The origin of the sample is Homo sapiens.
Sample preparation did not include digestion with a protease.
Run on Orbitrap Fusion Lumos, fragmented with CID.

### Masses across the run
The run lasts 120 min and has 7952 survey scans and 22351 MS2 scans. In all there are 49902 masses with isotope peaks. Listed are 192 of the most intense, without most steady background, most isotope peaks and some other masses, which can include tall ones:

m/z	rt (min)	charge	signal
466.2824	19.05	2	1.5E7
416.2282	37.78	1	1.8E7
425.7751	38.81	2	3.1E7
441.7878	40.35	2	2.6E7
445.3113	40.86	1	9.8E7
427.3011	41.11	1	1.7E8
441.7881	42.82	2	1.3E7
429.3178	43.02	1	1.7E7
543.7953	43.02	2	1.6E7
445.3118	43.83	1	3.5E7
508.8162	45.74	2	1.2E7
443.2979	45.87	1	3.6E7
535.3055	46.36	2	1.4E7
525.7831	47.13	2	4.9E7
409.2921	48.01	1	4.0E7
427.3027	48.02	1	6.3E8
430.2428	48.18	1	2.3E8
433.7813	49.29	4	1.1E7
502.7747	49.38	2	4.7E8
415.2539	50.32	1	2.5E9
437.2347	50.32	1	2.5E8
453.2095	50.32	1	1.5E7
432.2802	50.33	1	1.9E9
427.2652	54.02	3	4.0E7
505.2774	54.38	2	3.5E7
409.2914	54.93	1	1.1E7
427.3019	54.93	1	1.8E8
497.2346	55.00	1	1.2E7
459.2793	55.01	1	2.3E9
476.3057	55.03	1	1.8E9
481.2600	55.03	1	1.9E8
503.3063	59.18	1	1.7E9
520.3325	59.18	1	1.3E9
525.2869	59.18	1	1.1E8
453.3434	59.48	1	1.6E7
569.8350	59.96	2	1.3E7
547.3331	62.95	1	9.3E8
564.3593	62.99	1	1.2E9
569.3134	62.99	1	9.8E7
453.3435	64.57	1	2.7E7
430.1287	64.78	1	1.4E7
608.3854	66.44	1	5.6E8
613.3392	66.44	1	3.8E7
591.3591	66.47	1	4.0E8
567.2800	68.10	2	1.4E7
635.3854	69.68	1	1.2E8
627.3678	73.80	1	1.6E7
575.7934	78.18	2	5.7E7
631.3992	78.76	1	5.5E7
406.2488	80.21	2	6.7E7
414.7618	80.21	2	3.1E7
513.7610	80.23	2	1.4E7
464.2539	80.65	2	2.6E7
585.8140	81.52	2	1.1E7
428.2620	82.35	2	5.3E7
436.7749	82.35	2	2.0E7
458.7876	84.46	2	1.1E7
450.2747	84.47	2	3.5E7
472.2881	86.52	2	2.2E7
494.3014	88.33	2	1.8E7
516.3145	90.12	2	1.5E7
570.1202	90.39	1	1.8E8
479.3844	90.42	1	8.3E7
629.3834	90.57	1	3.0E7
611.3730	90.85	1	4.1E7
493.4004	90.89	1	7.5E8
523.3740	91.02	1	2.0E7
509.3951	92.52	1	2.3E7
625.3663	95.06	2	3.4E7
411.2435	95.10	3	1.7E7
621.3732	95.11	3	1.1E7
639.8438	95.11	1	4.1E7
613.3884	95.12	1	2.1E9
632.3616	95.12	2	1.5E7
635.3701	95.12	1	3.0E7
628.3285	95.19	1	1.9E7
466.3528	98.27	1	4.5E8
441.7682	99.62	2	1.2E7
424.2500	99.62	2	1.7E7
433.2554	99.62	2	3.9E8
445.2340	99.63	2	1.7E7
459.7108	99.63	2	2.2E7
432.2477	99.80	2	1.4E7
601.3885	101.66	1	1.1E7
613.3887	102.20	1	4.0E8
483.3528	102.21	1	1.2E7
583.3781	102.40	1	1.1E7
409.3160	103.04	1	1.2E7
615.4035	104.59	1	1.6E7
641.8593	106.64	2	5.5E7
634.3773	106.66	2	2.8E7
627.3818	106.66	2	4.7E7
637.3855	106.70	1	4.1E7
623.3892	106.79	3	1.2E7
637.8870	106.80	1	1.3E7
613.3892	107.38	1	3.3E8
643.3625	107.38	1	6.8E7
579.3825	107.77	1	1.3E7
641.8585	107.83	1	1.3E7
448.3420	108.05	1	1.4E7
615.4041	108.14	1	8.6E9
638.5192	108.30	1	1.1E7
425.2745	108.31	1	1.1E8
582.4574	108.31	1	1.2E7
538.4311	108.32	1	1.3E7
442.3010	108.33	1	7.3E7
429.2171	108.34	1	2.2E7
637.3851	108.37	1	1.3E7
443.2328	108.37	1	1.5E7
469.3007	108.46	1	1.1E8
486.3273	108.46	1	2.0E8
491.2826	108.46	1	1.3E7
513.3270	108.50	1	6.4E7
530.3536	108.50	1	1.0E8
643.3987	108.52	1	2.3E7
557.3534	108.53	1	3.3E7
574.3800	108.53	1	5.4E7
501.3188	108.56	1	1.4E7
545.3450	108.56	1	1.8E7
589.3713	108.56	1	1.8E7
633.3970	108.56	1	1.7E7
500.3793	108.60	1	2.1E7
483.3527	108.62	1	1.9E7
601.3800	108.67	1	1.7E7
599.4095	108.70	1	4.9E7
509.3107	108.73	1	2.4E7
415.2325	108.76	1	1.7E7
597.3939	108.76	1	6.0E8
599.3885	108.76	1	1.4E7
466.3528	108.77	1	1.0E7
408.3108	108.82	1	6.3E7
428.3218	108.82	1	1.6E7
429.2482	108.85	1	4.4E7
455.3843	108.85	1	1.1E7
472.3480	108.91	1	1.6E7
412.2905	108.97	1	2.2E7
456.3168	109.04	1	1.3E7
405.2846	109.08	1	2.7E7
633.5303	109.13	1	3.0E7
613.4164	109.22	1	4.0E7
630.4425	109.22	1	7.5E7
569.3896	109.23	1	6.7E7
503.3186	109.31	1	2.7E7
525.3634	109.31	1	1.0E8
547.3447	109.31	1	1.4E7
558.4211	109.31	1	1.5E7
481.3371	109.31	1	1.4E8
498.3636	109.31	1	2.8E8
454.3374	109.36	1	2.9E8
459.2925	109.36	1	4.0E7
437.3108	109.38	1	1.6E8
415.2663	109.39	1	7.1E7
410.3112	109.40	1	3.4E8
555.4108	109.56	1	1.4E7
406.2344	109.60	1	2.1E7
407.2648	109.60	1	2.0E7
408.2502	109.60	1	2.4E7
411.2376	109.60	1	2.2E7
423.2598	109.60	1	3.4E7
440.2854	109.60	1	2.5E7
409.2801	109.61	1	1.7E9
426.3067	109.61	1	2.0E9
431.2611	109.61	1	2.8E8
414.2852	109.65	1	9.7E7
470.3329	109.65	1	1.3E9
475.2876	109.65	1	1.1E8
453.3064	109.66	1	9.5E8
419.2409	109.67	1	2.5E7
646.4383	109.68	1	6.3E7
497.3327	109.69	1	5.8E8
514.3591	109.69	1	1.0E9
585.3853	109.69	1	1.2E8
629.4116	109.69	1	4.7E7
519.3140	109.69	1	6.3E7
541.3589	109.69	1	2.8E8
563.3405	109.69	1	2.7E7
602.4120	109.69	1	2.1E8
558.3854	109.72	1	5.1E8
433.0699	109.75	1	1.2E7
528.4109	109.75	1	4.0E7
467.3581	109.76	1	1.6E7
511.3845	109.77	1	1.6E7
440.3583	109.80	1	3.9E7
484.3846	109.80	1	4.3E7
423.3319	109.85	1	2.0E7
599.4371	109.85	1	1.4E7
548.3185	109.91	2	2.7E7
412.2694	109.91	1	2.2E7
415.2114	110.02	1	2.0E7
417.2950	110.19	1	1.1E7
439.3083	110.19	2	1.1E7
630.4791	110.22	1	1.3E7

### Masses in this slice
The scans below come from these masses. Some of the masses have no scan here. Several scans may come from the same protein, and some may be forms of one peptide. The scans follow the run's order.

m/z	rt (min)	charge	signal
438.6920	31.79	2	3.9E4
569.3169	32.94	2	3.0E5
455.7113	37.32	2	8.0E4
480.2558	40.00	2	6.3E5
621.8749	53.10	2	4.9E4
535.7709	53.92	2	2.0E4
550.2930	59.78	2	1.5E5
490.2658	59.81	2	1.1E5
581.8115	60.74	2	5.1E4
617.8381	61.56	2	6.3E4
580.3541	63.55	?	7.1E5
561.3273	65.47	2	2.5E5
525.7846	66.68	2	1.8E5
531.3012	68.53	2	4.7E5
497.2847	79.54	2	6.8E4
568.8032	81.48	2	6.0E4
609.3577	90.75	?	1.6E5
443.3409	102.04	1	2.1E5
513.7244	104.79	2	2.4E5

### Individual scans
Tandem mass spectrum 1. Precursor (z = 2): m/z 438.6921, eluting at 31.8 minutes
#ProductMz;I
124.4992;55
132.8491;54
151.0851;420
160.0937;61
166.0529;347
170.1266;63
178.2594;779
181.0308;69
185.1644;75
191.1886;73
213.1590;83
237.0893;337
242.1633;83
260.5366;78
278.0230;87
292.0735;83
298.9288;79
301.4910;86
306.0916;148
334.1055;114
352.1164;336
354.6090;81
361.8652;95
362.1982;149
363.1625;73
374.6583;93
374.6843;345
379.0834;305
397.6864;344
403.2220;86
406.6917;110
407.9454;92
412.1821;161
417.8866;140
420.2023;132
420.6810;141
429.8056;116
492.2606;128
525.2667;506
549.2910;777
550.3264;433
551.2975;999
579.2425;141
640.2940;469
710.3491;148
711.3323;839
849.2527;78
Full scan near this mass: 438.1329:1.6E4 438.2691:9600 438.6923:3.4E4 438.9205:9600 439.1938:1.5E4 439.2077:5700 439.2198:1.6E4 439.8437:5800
Fragment matches: b8 at 711.3323; b6 at 525.2667; b7 at 640.2940; b2-H2O at 151.0851; y1 at 166.0529; y2 at 237.0893; y3 at 352.1164; b5 at 412.1821; y6 at 579.2425; y3-H2O at 334.1055; prec-CH4SO 2+ at 406.6917
Best hit: APEGGLDAM[Oxidation], 0.99

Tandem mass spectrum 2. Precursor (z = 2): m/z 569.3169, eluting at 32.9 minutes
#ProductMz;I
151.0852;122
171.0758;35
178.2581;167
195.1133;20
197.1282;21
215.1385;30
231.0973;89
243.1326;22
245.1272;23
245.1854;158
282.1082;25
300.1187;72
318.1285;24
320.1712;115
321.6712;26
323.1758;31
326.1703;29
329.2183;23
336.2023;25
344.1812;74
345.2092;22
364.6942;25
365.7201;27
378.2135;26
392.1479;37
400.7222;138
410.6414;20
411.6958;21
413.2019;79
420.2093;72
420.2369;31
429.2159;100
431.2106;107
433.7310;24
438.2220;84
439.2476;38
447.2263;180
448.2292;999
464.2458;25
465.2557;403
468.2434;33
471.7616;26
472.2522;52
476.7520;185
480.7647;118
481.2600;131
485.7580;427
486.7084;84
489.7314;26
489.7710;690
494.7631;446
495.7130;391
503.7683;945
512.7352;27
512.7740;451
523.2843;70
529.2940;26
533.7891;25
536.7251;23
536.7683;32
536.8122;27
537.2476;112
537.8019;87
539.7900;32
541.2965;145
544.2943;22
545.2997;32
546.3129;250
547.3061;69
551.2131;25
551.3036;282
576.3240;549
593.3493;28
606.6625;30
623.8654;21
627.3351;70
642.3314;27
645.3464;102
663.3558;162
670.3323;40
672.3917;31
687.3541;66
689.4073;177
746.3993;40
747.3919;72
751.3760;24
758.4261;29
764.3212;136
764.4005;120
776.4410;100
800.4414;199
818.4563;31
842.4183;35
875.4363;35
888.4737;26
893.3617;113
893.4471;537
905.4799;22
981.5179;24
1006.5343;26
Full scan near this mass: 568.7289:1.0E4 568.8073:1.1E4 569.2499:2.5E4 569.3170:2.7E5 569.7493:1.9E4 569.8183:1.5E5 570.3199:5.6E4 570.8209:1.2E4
Fragment matches: b3 at 448.2292; b8 2+ at 503.7683; b4 at 576.3240; b7 at 893.4471; b8-H2O 2+ at 494.7631; b7 2+ at 447.2263; b5 at 663.3558; y2 at 245.1854; b6 at 764.4005; b2 at 320.1712; internal-STEL at 431.2106; b5-H2O at 645.3464; internal-TE at 231.0973; b7-H2O 2+ at 438.2220; internal-TEL at 344.1812; internal-STE-H2O at 300.1187; b6-H2O at 746.3993; b7-H2O at 875.4363; a3 at 420.2369; y7 at 818.4563; b5-H2O 2+ at 323.1758; y6-H2O at 672.3917; internal-EL-CO at 215.1385; internal-TEL-H2O at 326.1703; b8 at 1006.5343; y8 at 981.5179; internal-STE at 318.1285; y5-H2O at 544.2943; internal-EL at 243.1326
Best hit: RYQKSTELL, 0.99

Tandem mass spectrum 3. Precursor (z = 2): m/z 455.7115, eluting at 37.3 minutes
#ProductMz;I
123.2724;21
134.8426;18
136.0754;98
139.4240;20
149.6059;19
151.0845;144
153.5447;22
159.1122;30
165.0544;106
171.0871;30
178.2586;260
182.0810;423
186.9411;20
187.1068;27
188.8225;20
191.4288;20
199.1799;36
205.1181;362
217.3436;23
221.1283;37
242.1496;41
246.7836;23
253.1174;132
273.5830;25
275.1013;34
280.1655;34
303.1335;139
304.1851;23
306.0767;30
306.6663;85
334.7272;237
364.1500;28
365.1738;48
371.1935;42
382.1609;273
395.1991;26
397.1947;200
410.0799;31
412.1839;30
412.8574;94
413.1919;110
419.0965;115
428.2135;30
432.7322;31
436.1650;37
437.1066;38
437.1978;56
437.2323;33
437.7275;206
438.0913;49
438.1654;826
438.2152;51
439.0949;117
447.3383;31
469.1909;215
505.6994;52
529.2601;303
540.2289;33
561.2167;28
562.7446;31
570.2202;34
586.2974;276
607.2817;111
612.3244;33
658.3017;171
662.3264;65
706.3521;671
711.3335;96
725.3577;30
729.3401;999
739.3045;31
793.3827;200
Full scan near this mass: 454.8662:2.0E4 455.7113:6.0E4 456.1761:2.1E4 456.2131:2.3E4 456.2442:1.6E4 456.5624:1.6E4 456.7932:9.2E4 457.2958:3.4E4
Fragment matches: b7 at 729.3401; y1 at 182.0810; b5 at 529.2601; y3 at 382.1609; y4 at 469.1909; b6 at 658.3017; y2 at 253.1174; immonium Y at 136.0754; b7-H2O at 711.3335; b3 at 371.1935; b2 at 242.1496; y5 at 540.2289; y3-H2O at 364.1500
Best hit: LQEASEAY, 0.99

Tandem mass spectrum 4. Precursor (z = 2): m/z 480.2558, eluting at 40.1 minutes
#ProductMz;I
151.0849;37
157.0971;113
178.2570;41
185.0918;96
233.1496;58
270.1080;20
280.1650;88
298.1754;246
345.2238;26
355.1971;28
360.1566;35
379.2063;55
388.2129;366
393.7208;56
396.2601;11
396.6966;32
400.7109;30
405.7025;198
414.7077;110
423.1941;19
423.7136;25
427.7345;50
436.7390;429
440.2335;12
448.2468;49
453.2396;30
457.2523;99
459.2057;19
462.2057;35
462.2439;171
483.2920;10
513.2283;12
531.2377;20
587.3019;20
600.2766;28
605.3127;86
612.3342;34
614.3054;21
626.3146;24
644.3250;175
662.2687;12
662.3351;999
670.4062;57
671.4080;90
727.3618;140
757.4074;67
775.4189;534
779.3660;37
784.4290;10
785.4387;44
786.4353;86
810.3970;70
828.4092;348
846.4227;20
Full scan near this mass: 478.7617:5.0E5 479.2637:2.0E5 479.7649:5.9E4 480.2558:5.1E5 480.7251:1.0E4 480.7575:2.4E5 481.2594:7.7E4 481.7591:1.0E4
Fragment matches: y6 at 662.3351; y7 at 775.4189; y8 2+ at 436.7390; y7 2+ at 388.2129; b8 at 828.4092; b3 at 298.1754; b8-H2O 2+ at 405.7025; y6-H2O at 644.3250; b7 at 727.3618; a2 at 157.0971; b8 2+ at 414.7077; b2 at 185.0918; b3-H2O at 280.1650; y5 at 605.3127; b8-H2O at 810.3970; y7-H2O at 757.4074; y2 at 233.1496; y7-H2O 2+ at 379.2063; y8-H2O 2+ at 427.7345; b6 at 612.3342; b4 at 355.1971; y5-H2O at 587.3019; y4-H2O at 459.2057; internal-PLGK at 396.2601; b5 at 483.2920
Best hit: SPLGKEDTL, 0.99

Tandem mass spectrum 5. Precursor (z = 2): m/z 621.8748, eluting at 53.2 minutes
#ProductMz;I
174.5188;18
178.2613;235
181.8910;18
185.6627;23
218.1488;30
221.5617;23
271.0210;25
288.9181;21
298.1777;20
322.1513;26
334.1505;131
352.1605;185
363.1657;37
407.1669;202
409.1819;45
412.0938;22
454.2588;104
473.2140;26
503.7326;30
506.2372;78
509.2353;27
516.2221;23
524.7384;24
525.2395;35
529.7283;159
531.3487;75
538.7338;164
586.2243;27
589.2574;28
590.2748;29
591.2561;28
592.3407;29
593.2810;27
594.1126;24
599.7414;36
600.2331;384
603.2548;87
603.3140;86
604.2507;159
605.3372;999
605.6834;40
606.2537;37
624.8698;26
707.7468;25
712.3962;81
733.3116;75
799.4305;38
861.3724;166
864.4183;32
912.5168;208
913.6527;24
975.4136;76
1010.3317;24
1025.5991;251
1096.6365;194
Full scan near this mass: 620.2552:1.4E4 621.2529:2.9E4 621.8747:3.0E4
Fragment matches: b9 at 1025.5991; b8 at 912.5168; b10 at 1096.6365; b6 at 712.3962; y5 at 531.3487; b7 at 799.4305; y2 at 218.1488
Best hit: LLREAESLIAK, 0.90

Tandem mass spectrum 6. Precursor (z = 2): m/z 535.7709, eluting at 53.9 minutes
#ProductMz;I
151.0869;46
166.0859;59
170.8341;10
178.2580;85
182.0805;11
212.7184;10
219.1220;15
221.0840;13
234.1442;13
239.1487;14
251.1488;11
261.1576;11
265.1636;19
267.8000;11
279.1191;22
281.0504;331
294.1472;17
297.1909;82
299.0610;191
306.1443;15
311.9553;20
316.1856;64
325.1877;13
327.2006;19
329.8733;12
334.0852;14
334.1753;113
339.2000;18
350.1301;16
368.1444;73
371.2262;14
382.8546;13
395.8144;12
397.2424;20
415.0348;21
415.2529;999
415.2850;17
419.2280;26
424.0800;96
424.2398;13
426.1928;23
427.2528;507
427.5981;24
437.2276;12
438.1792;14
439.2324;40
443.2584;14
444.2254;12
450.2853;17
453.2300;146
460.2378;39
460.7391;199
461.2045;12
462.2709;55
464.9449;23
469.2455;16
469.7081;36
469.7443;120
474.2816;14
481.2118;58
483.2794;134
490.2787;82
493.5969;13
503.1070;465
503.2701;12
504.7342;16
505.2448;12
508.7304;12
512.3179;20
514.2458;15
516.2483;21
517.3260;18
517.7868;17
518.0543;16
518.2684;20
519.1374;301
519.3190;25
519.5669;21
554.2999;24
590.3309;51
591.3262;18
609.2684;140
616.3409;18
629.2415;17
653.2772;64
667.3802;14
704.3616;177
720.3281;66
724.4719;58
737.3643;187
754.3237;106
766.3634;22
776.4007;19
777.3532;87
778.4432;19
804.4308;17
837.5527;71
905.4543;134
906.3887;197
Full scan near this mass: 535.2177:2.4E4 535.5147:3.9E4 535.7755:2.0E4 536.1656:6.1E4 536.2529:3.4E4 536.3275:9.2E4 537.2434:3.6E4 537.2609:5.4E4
Fragment matches: b6 at 737.3643; b8 2+ at 453.2300; y5 at 609.2684; b8 at 905.4543; y3 at 334.1753; y1 at 166.0859; y4 at 481.2118; b4 at 462.2709; b5 at 590.3309; b8-H2O 2+ at 444.2254
Best hit: KYGIQM[Oxidation]PAF, 0.99
Apparently also in the isolation window: RFDSDVGEF, charge 2, m/z 536.24; its peaks: y6 at 653.2772; b6 at 720.3281; b7 at 777.3532; b8 at 906.3887

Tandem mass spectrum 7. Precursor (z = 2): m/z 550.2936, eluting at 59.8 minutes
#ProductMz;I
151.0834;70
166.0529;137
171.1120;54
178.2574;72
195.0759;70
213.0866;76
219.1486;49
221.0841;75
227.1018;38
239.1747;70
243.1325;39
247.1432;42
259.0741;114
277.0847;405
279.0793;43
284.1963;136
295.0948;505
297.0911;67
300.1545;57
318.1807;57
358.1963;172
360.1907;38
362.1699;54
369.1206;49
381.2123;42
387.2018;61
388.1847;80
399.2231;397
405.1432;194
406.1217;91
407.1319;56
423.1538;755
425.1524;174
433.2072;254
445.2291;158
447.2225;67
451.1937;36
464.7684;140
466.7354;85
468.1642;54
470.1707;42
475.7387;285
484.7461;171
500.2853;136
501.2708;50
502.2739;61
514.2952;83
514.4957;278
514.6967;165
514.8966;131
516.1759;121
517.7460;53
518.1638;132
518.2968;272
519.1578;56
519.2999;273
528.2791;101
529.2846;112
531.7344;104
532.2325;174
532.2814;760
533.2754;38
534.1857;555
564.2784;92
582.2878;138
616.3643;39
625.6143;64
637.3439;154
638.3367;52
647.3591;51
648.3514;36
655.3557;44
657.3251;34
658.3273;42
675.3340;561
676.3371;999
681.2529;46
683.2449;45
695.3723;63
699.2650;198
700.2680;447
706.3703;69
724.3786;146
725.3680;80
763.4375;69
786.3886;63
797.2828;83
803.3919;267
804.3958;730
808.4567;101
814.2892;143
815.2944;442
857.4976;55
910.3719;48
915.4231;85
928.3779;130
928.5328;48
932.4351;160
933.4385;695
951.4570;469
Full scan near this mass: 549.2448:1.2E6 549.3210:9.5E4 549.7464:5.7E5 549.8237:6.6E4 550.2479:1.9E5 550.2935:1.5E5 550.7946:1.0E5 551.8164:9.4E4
Fragment matches: b8-NH3 at 951.4570; b8-H2O 2+ at 475.7387; b4 at 518.2968; y3 at 358.1963; b8 2+ at 484.7461; y4 at 445.2291; b5-H2O at 637.3439; b6-H2O at 724.3786; y5 at 582.2878; b4-H2O at 500.2853; y7 at 808.4567; y5-H2O at 564.2784; b3-NH3 at 388.1847; b6-NH3 at 725.3680; y6 at 695.3723; b3-H2O at 387.2018; b4-NH3 at 501.2708; b5 at 655.3557; y2-H2O at 243.1325
Best hit: QYLLHSPEL, 0.99
Apparently also in the isolation window: VALDFEQEM[Oxidation], charge 2, m/z 549.24; its peaks: y1 at 166.0529; b2 at 171.1120; b3 at 284.1963; y2 at 295.0948; b4 at 399.2231; y3 at 423.1538; b6 at 675.3340; y5 at 699.2650; b7 at 803.3919; y6 at 814.2892; b8 at 932.4351

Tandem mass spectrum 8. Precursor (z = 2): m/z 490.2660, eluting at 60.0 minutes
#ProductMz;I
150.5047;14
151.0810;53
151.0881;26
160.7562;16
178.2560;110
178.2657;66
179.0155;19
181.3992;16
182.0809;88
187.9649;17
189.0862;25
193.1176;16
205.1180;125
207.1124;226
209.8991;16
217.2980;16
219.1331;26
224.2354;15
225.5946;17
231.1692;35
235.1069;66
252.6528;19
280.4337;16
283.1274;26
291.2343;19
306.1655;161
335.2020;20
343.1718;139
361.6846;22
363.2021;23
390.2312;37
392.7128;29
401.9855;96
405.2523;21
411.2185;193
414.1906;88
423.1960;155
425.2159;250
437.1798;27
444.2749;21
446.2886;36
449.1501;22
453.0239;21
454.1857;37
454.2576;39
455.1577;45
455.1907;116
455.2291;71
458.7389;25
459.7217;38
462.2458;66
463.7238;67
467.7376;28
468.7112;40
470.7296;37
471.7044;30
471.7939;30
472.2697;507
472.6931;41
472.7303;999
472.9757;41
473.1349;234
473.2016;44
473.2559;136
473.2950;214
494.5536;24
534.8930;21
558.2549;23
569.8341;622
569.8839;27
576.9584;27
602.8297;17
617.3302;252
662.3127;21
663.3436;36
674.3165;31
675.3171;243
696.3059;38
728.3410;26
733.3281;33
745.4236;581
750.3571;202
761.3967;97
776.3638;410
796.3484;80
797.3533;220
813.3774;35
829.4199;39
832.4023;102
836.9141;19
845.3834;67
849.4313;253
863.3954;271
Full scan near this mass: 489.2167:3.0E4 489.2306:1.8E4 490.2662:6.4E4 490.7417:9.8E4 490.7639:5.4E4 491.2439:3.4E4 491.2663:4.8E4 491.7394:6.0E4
Fragment matches: y7 at 745.4236; y6 at 617.3302; a2 at 207.1124; b7 at 761.3967; b2 at 235.1069; y2 at 219.1331; b3 at 363.2021
Best hit: AYKPPGFSL, 0.60

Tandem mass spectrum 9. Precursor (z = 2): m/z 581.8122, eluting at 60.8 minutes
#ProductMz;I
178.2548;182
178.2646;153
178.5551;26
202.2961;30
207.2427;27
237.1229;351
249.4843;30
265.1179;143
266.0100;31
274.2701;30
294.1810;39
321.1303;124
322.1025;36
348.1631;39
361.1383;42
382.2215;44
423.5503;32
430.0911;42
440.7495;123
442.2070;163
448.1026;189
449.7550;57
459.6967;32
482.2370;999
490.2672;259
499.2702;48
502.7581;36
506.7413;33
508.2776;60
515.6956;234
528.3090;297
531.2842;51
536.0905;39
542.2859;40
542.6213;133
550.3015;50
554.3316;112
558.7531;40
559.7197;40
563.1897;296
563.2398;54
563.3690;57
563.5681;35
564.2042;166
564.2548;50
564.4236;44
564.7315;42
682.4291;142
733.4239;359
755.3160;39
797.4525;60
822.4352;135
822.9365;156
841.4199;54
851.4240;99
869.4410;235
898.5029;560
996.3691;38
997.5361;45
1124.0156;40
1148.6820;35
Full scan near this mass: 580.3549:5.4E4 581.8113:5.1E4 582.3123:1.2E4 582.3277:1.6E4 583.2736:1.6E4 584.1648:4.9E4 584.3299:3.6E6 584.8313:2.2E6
Fragment matches: y7 at 898.5029; a2 at 237.1229; b8-H2O 2+ at 490.2672; b7 at 869.4410; b2 at 265.1179; y5 at 682.4291; y7-H2O 2+ at 440.7495; y4 at 554.3316; b7-H2O at 851.4240; y6 at 797.4525; y7 2+ at 449.7550; y8 2+ at 531.2842; b8 2+ at 499.2702; b8 at 997.5361; y2 at 294.1810
Best hit: TYTDKLFKF, 0.99

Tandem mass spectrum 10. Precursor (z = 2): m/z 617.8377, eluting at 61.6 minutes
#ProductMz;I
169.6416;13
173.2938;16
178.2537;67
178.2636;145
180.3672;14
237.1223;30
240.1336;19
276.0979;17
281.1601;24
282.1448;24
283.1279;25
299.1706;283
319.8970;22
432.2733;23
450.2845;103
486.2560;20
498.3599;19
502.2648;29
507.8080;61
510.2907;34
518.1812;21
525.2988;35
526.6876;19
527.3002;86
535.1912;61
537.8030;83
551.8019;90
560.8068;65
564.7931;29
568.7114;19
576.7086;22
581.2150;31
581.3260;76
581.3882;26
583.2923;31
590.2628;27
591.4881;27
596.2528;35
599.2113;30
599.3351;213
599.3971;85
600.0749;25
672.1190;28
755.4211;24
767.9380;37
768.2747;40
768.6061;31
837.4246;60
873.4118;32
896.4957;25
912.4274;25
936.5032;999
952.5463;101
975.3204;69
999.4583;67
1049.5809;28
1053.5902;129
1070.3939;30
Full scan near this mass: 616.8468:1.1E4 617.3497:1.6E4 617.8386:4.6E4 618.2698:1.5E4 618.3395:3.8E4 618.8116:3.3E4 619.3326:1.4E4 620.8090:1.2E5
Fragment matches: y8 at 936.5032; b3 at 299.1706; b10 at 1053.5902; b9 at 952.5463; y10-H2O 2+ at 551.8019; b10 2+ at 527.3002; y10 2+ at 560.8068; y9 2+ at 525.2988; y4 at 510.2907; y9 at 1049.5809; y2 at 283.1279; b3-H2O at 281.1601; b3-NH3 at 282.1448
Best hit: NALPDTLKVTY, 0.99

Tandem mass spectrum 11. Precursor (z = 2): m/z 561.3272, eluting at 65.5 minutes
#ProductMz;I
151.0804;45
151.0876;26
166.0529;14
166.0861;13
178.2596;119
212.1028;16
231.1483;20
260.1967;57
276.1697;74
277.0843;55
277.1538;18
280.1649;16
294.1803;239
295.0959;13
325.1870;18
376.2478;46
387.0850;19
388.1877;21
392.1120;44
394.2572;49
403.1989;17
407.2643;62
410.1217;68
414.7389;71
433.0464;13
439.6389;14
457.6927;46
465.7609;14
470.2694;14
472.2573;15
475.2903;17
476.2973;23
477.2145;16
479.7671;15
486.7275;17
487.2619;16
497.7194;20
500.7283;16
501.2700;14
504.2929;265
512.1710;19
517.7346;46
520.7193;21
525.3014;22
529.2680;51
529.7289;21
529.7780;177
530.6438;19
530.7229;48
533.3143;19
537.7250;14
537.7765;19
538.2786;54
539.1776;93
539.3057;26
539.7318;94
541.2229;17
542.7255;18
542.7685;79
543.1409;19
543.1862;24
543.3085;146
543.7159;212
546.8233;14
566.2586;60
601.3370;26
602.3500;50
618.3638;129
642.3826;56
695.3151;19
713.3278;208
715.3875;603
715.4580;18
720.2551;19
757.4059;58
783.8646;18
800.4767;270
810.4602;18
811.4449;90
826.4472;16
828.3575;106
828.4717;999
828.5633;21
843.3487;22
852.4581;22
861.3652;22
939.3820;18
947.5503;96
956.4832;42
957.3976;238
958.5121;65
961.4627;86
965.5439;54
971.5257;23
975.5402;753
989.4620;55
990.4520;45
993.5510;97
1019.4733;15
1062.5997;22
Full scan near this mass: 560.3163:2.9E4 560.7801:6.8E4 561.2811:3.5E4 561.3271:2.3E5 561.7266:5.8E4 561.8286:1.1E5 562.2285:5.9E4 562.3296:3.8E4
Fragment matches: b7 at 828.4717; b8 at 975.5402; b6 at 715.3875; a7 at 800.4767; b4 at 504.2929; y2 at 294.1803; y5 at 618.3638; a8 at 947.5503; b7-NH3 at 811.4449; y2-H2O at 276.1697; b7 2+ at 414.7389; b8-NH3 at 958.5121; y3 at 407.2643; y8 at 965.5439; a4 at 476.2973; y7 at 852.4581; internal-PNL at 325.1870; b7-H2O at 810.4602; y2-NH3 at 277.1538; b4-NH3 at 487.2619; internal-PN at 212.1028; internal-FPNL at 472.2573
Best hit: RLSFPNLFK, 0.99
Apparently also in the isolation window: FPASYFDEM[Oxidation], charge 2, m/z 561.73; its peaks: y1 at 166.0529; y2 at 295.0959; b4 at 403.1989; y3 at 410.1217; b5 at 566.2586; b6 at 713.3278; y5 at 720.2551; b7 at 828.3575; b8 at 957.3976

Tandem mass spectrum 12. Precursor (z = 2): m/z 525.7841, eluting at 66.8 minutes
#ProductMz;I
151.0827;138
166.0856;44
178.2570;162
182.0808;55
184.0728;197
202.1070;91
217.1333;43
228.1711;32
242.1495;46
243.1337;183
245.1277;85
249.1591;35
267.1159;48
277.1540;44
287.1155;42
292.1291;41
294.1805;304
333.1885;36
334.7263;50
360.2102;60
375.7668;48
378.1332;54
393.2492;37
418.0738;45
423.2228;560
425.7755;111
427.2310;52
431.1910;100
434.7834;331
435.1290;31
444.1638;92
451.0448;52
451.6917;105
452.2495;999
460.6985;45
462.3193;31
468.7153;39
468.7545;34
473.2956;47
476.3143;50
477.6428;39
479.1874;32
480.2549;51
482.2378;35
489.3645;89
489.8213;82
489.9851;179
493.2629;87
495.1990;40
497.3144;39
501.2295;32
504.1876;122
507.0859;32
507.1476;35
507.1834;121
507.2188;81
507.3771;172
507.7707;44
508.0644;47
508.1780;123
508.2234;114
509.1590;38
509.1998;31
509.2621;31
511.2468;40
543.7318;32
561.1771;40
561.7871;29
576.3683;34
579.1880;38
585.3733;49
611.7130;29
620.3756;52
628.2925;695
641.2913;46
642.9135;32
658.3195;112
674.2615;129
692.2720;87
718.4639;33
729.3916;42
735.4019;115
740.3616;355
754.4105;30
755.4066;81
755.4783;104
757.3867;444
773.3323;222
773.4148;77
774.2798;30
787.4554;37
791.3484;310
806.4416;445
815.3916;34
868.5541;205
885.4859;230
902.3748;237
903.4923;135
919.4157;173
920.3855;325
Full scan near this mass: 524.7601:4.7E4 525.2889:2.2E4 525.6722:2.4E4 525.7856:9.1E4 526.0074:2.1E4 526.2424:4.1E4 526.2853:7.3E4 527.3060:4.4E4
Fragment matches: y8 2+ at 452.2495; y3 at 423.2228; y7 at 806.4416; b7 at 757.3867; b7-NH3 at 740.3616; y2 at 294.1805; b8 at 885.4859; y8 at 903.4923; b2 at 245.1277; y2-NH3 at 277.1540; y1 at 166.0856; a2 at 217.1333; a7 at 729.3916
Best hit: FPNIGVEKF, 0.99

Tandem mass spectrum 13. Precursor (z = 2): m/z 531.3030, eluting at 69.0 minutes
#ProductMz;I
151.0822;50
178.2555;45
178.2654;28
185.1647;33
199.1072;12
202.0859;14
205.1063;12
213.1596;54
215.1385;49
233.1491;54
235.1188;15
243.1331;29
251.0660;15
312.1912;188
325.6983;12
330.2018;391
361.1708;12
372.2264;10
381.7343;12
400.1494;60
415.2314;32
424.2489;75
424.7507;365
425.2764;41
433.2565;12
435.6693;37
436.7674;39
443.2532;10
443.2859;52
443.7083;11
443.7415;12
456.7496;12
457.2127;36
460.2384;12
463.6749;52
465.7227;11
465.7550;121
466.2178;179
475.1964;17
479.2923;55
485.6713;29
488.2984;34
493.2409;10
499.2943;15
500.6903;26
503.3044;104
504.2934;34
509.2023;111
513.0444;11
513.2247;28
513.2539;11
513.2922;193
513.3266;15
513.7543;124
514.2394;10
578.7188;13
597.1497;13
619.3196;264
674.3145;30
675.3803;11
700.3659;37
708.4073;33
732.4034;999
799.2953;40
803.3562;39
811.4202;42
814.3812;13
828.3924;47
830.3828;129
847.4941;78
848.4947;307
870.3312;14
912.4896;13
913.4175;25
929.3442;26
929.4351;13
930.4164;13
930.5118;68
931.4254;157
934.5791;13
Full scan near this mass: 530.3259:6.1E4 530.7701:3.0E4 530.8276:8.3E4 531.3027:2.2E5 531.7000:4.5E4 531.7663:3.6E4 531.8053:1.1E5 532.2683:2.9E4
Fragment matches: b6 at 732.4034; y3 at 330.2018; b5 at 619.3196; y3-H2O at 312.1912; b8 2+ at 465.7550; b8 at 930.5118; y2 at 233.1491; y4 at 443.2859; y2-H2O at 215.1385; y4-H2O at 425.2764; b4 at 504.2934; b7 2+ at 415.2314; b8-H2O at 912.4896; internal-PT at 199.1072; b8-H2O 2+ at 456.7496; b3 at 433.2565
Best hit: RYLADLPTL, 0.99

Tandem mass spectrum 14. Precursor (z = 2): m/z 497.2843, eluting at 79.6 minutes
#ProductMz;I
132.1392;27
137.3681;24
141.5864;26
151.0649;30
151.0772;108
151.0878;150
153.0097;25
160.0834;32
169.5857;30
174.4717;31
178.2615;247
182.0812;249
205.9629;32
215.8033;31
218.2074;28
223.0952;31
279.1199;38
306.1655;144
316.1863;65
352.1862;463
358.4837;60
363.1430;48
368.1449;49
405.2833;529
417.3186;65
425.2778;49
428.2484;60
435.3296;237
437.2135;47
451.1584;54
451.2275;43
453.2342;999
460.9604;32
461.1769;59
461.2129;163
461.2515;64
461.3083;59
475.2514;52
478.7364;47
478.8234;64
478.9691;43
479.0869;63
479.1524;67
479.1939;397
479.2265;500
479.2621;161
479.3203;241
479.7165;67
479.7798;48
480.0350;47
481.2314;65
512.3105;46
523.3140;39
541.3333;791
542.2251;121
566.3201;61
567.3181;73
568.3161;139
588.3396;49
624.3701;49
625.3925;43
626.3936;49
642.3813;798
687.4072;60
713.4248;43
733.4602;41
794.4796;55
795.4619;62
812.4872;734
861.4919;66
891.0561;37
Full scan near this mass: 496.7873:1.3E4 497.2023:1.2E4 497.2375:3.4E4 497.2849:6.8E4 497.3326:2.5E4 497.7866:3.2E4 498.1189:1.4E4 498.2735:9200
Fragment matches: y4 at 453.2342; b6 at 642.3813; b5 at 541.3333; b8 at 812.4872; y3 at 352.1862; y1 at 182.0812; b8-NH3 at 795.4619; y5 at 566.3201; b4 at 428.2484; b8-H2O at 794.4796; b6-H2O at 624.3701; b7 at 713.4248
Best hit: NSLLLTAVY, 0.85 / GSGLLTLAVY, 0.15
The fragments do not clearly separate these candidates.

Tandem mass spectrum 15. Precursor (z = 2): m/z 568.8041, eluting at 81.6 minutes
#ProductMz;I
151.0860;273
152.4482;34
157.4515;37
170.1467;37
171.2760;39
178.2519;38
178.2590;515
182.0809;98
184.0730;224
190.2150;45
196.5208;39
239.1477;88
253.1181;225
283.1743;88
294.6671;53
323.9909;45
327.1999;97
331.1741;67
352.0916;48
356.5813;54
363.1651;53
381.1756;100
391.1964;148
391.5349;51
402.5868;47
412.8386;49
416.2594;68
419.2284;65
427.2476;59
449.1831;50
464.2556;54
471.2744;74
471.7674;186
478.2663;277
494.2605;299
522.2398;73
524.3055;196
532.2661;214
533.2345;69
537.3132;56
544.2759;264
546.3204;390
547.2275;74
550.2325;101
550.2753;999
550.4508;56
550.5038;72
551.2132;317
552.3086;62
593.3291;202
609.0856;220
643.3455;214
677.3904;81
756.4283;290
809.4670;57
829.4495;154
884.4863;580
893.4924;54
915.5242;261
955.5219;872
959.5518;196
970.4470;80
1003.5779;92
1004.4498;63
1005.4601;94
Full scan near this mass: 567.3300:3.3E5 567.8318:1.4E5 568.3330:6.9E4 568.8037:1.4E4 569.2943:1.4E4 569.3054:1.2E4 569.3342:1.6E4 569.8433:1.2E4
Fragment matches: b9 at 955.5219; b8 at 884.4863; y4 at 494.2605; b7 at 756.4283; b5 at 544.2759; y2 at 253.1181; b6 at 643.3455; y5 at 593.3291; y3 at 381.1756; y1 at 182.0809; y3-H2O at 363.1651
Best hit: FPEGLVIQAY, 0.98

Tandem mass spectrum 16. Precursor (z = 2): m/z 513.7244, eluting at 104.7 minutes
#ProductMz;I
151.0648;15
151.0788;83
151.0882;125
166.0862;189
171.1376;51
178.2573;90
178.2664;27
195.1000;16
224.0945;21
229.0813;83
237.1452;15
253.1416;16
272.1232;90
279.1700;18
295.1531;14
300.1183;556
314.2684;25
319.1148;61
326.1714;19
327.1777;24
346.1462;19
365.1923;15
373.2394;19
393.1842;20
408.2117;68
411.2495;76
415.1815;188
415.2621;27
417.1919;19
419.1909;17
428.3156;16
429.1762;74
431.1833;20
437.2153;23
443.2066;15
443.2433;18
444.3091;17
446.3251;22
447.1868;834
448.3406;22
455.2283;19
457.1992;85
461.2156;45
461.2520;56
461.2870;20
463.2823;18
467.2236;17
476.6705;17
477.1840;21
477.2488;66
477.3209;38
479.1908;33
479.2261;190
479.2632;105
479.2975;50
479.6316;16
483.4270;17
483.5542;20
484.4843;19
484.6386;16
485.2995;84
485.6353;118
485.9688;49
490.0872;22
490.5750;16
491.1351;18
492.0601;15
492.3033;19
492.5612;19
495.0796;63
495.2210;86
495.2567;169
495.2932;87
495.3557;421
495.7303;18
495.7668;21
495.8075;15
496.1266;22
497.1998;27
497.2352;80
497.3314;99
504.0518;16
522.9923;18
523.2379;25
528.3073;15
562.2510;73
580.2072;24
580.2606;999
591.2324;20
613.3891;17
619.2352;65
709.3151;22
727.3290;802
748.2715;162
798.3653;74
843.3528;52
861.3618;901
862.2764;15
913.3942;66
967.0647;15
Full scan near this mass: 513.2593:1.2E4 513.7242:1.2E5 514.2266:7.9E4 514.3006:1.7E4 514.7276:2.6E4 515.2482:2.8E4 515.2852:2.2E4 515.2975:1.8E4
Fragment matches: y5 at 580.2606; b8 at 861.3618; b4 at 447.1868; y6 at 727.3290; b3 at 300.1183; y1 at 166.0862; internal-GDEL at 415.1815; b7 at 748.2715; a3 at 272.1232; b2 at 229.0813; b4-H2O at 429.1762; y7 at 798.3653; y5-H2O at 562.2510; y3 at 408.2117; y8 at 913.3942; b6 at 619.2352; b8-H2O at 843.3528; y4 at 523.2379; y6-H2O at 709.3151; y2 at 279.1700; a4 at 419.1909
Best hit: [Acetyl]-ADAFGDELF, 0.99

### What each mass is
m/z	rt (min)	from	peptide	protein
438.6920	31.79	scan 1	APEGGLDAM[Oxidation]	ITGB2
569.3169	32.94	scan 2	RYQKSTELL	H3-3A (or a close relative)
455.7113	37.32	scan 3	LQEASEAY	H3-3A (or a close relative)
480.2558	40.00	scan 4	SPLGKEDTL	NUP205
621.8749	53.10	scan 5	LLREAESLIAK	CCT2
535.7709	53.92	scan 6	KYGIQM[Oxidation]PAF	IQGAP1
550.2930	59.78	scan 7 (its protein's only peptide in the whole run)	QYLLHSPEL	ATOH1 (rests on one peptide)
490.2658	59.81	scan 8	AYKPPGFSL (uncertain)	NUP205, if the peptide is right
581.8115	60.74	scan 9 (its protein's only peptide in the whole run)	TYTDKLFKF	CRTAC1 (rests on one peptide)
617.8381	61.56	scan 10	NALPDTLKVTY	ITGB2
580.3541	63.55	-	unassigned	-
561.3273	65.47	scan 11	RLSFPNLFK	AP5Z1
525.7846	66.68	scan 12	FPNIGVEKF	ADAM10
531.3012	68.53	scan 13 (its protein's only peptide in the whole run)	RYLADLPTL	CEP85 (rests on one peptide)
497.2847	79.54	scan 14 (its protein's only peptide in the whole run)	NSLLLTAVY	SLC40A1 (rests on one peptide)
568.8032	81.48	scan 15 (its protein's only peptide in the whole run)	FPEGLVIQAY	RAD23B (rests on one peptide)
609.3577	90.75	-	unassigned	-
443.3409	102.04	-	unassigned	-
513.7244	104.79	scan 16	[Acetyl]-ADAFGDELF	MTREX

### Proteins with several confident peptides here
- Scans 1 and 10: 2 peptides of Integrin beta-2 (ITGB2, P05107). These scans cover residues 232-240 and 372-382 of its 769 residues.
- Scans 2 and 3: 2 peptides of Histone H3.3 (H3-3A, P84243). These scans cover residues 54-62 and 93-100 of its 136 residues. Each could also come from a close relative.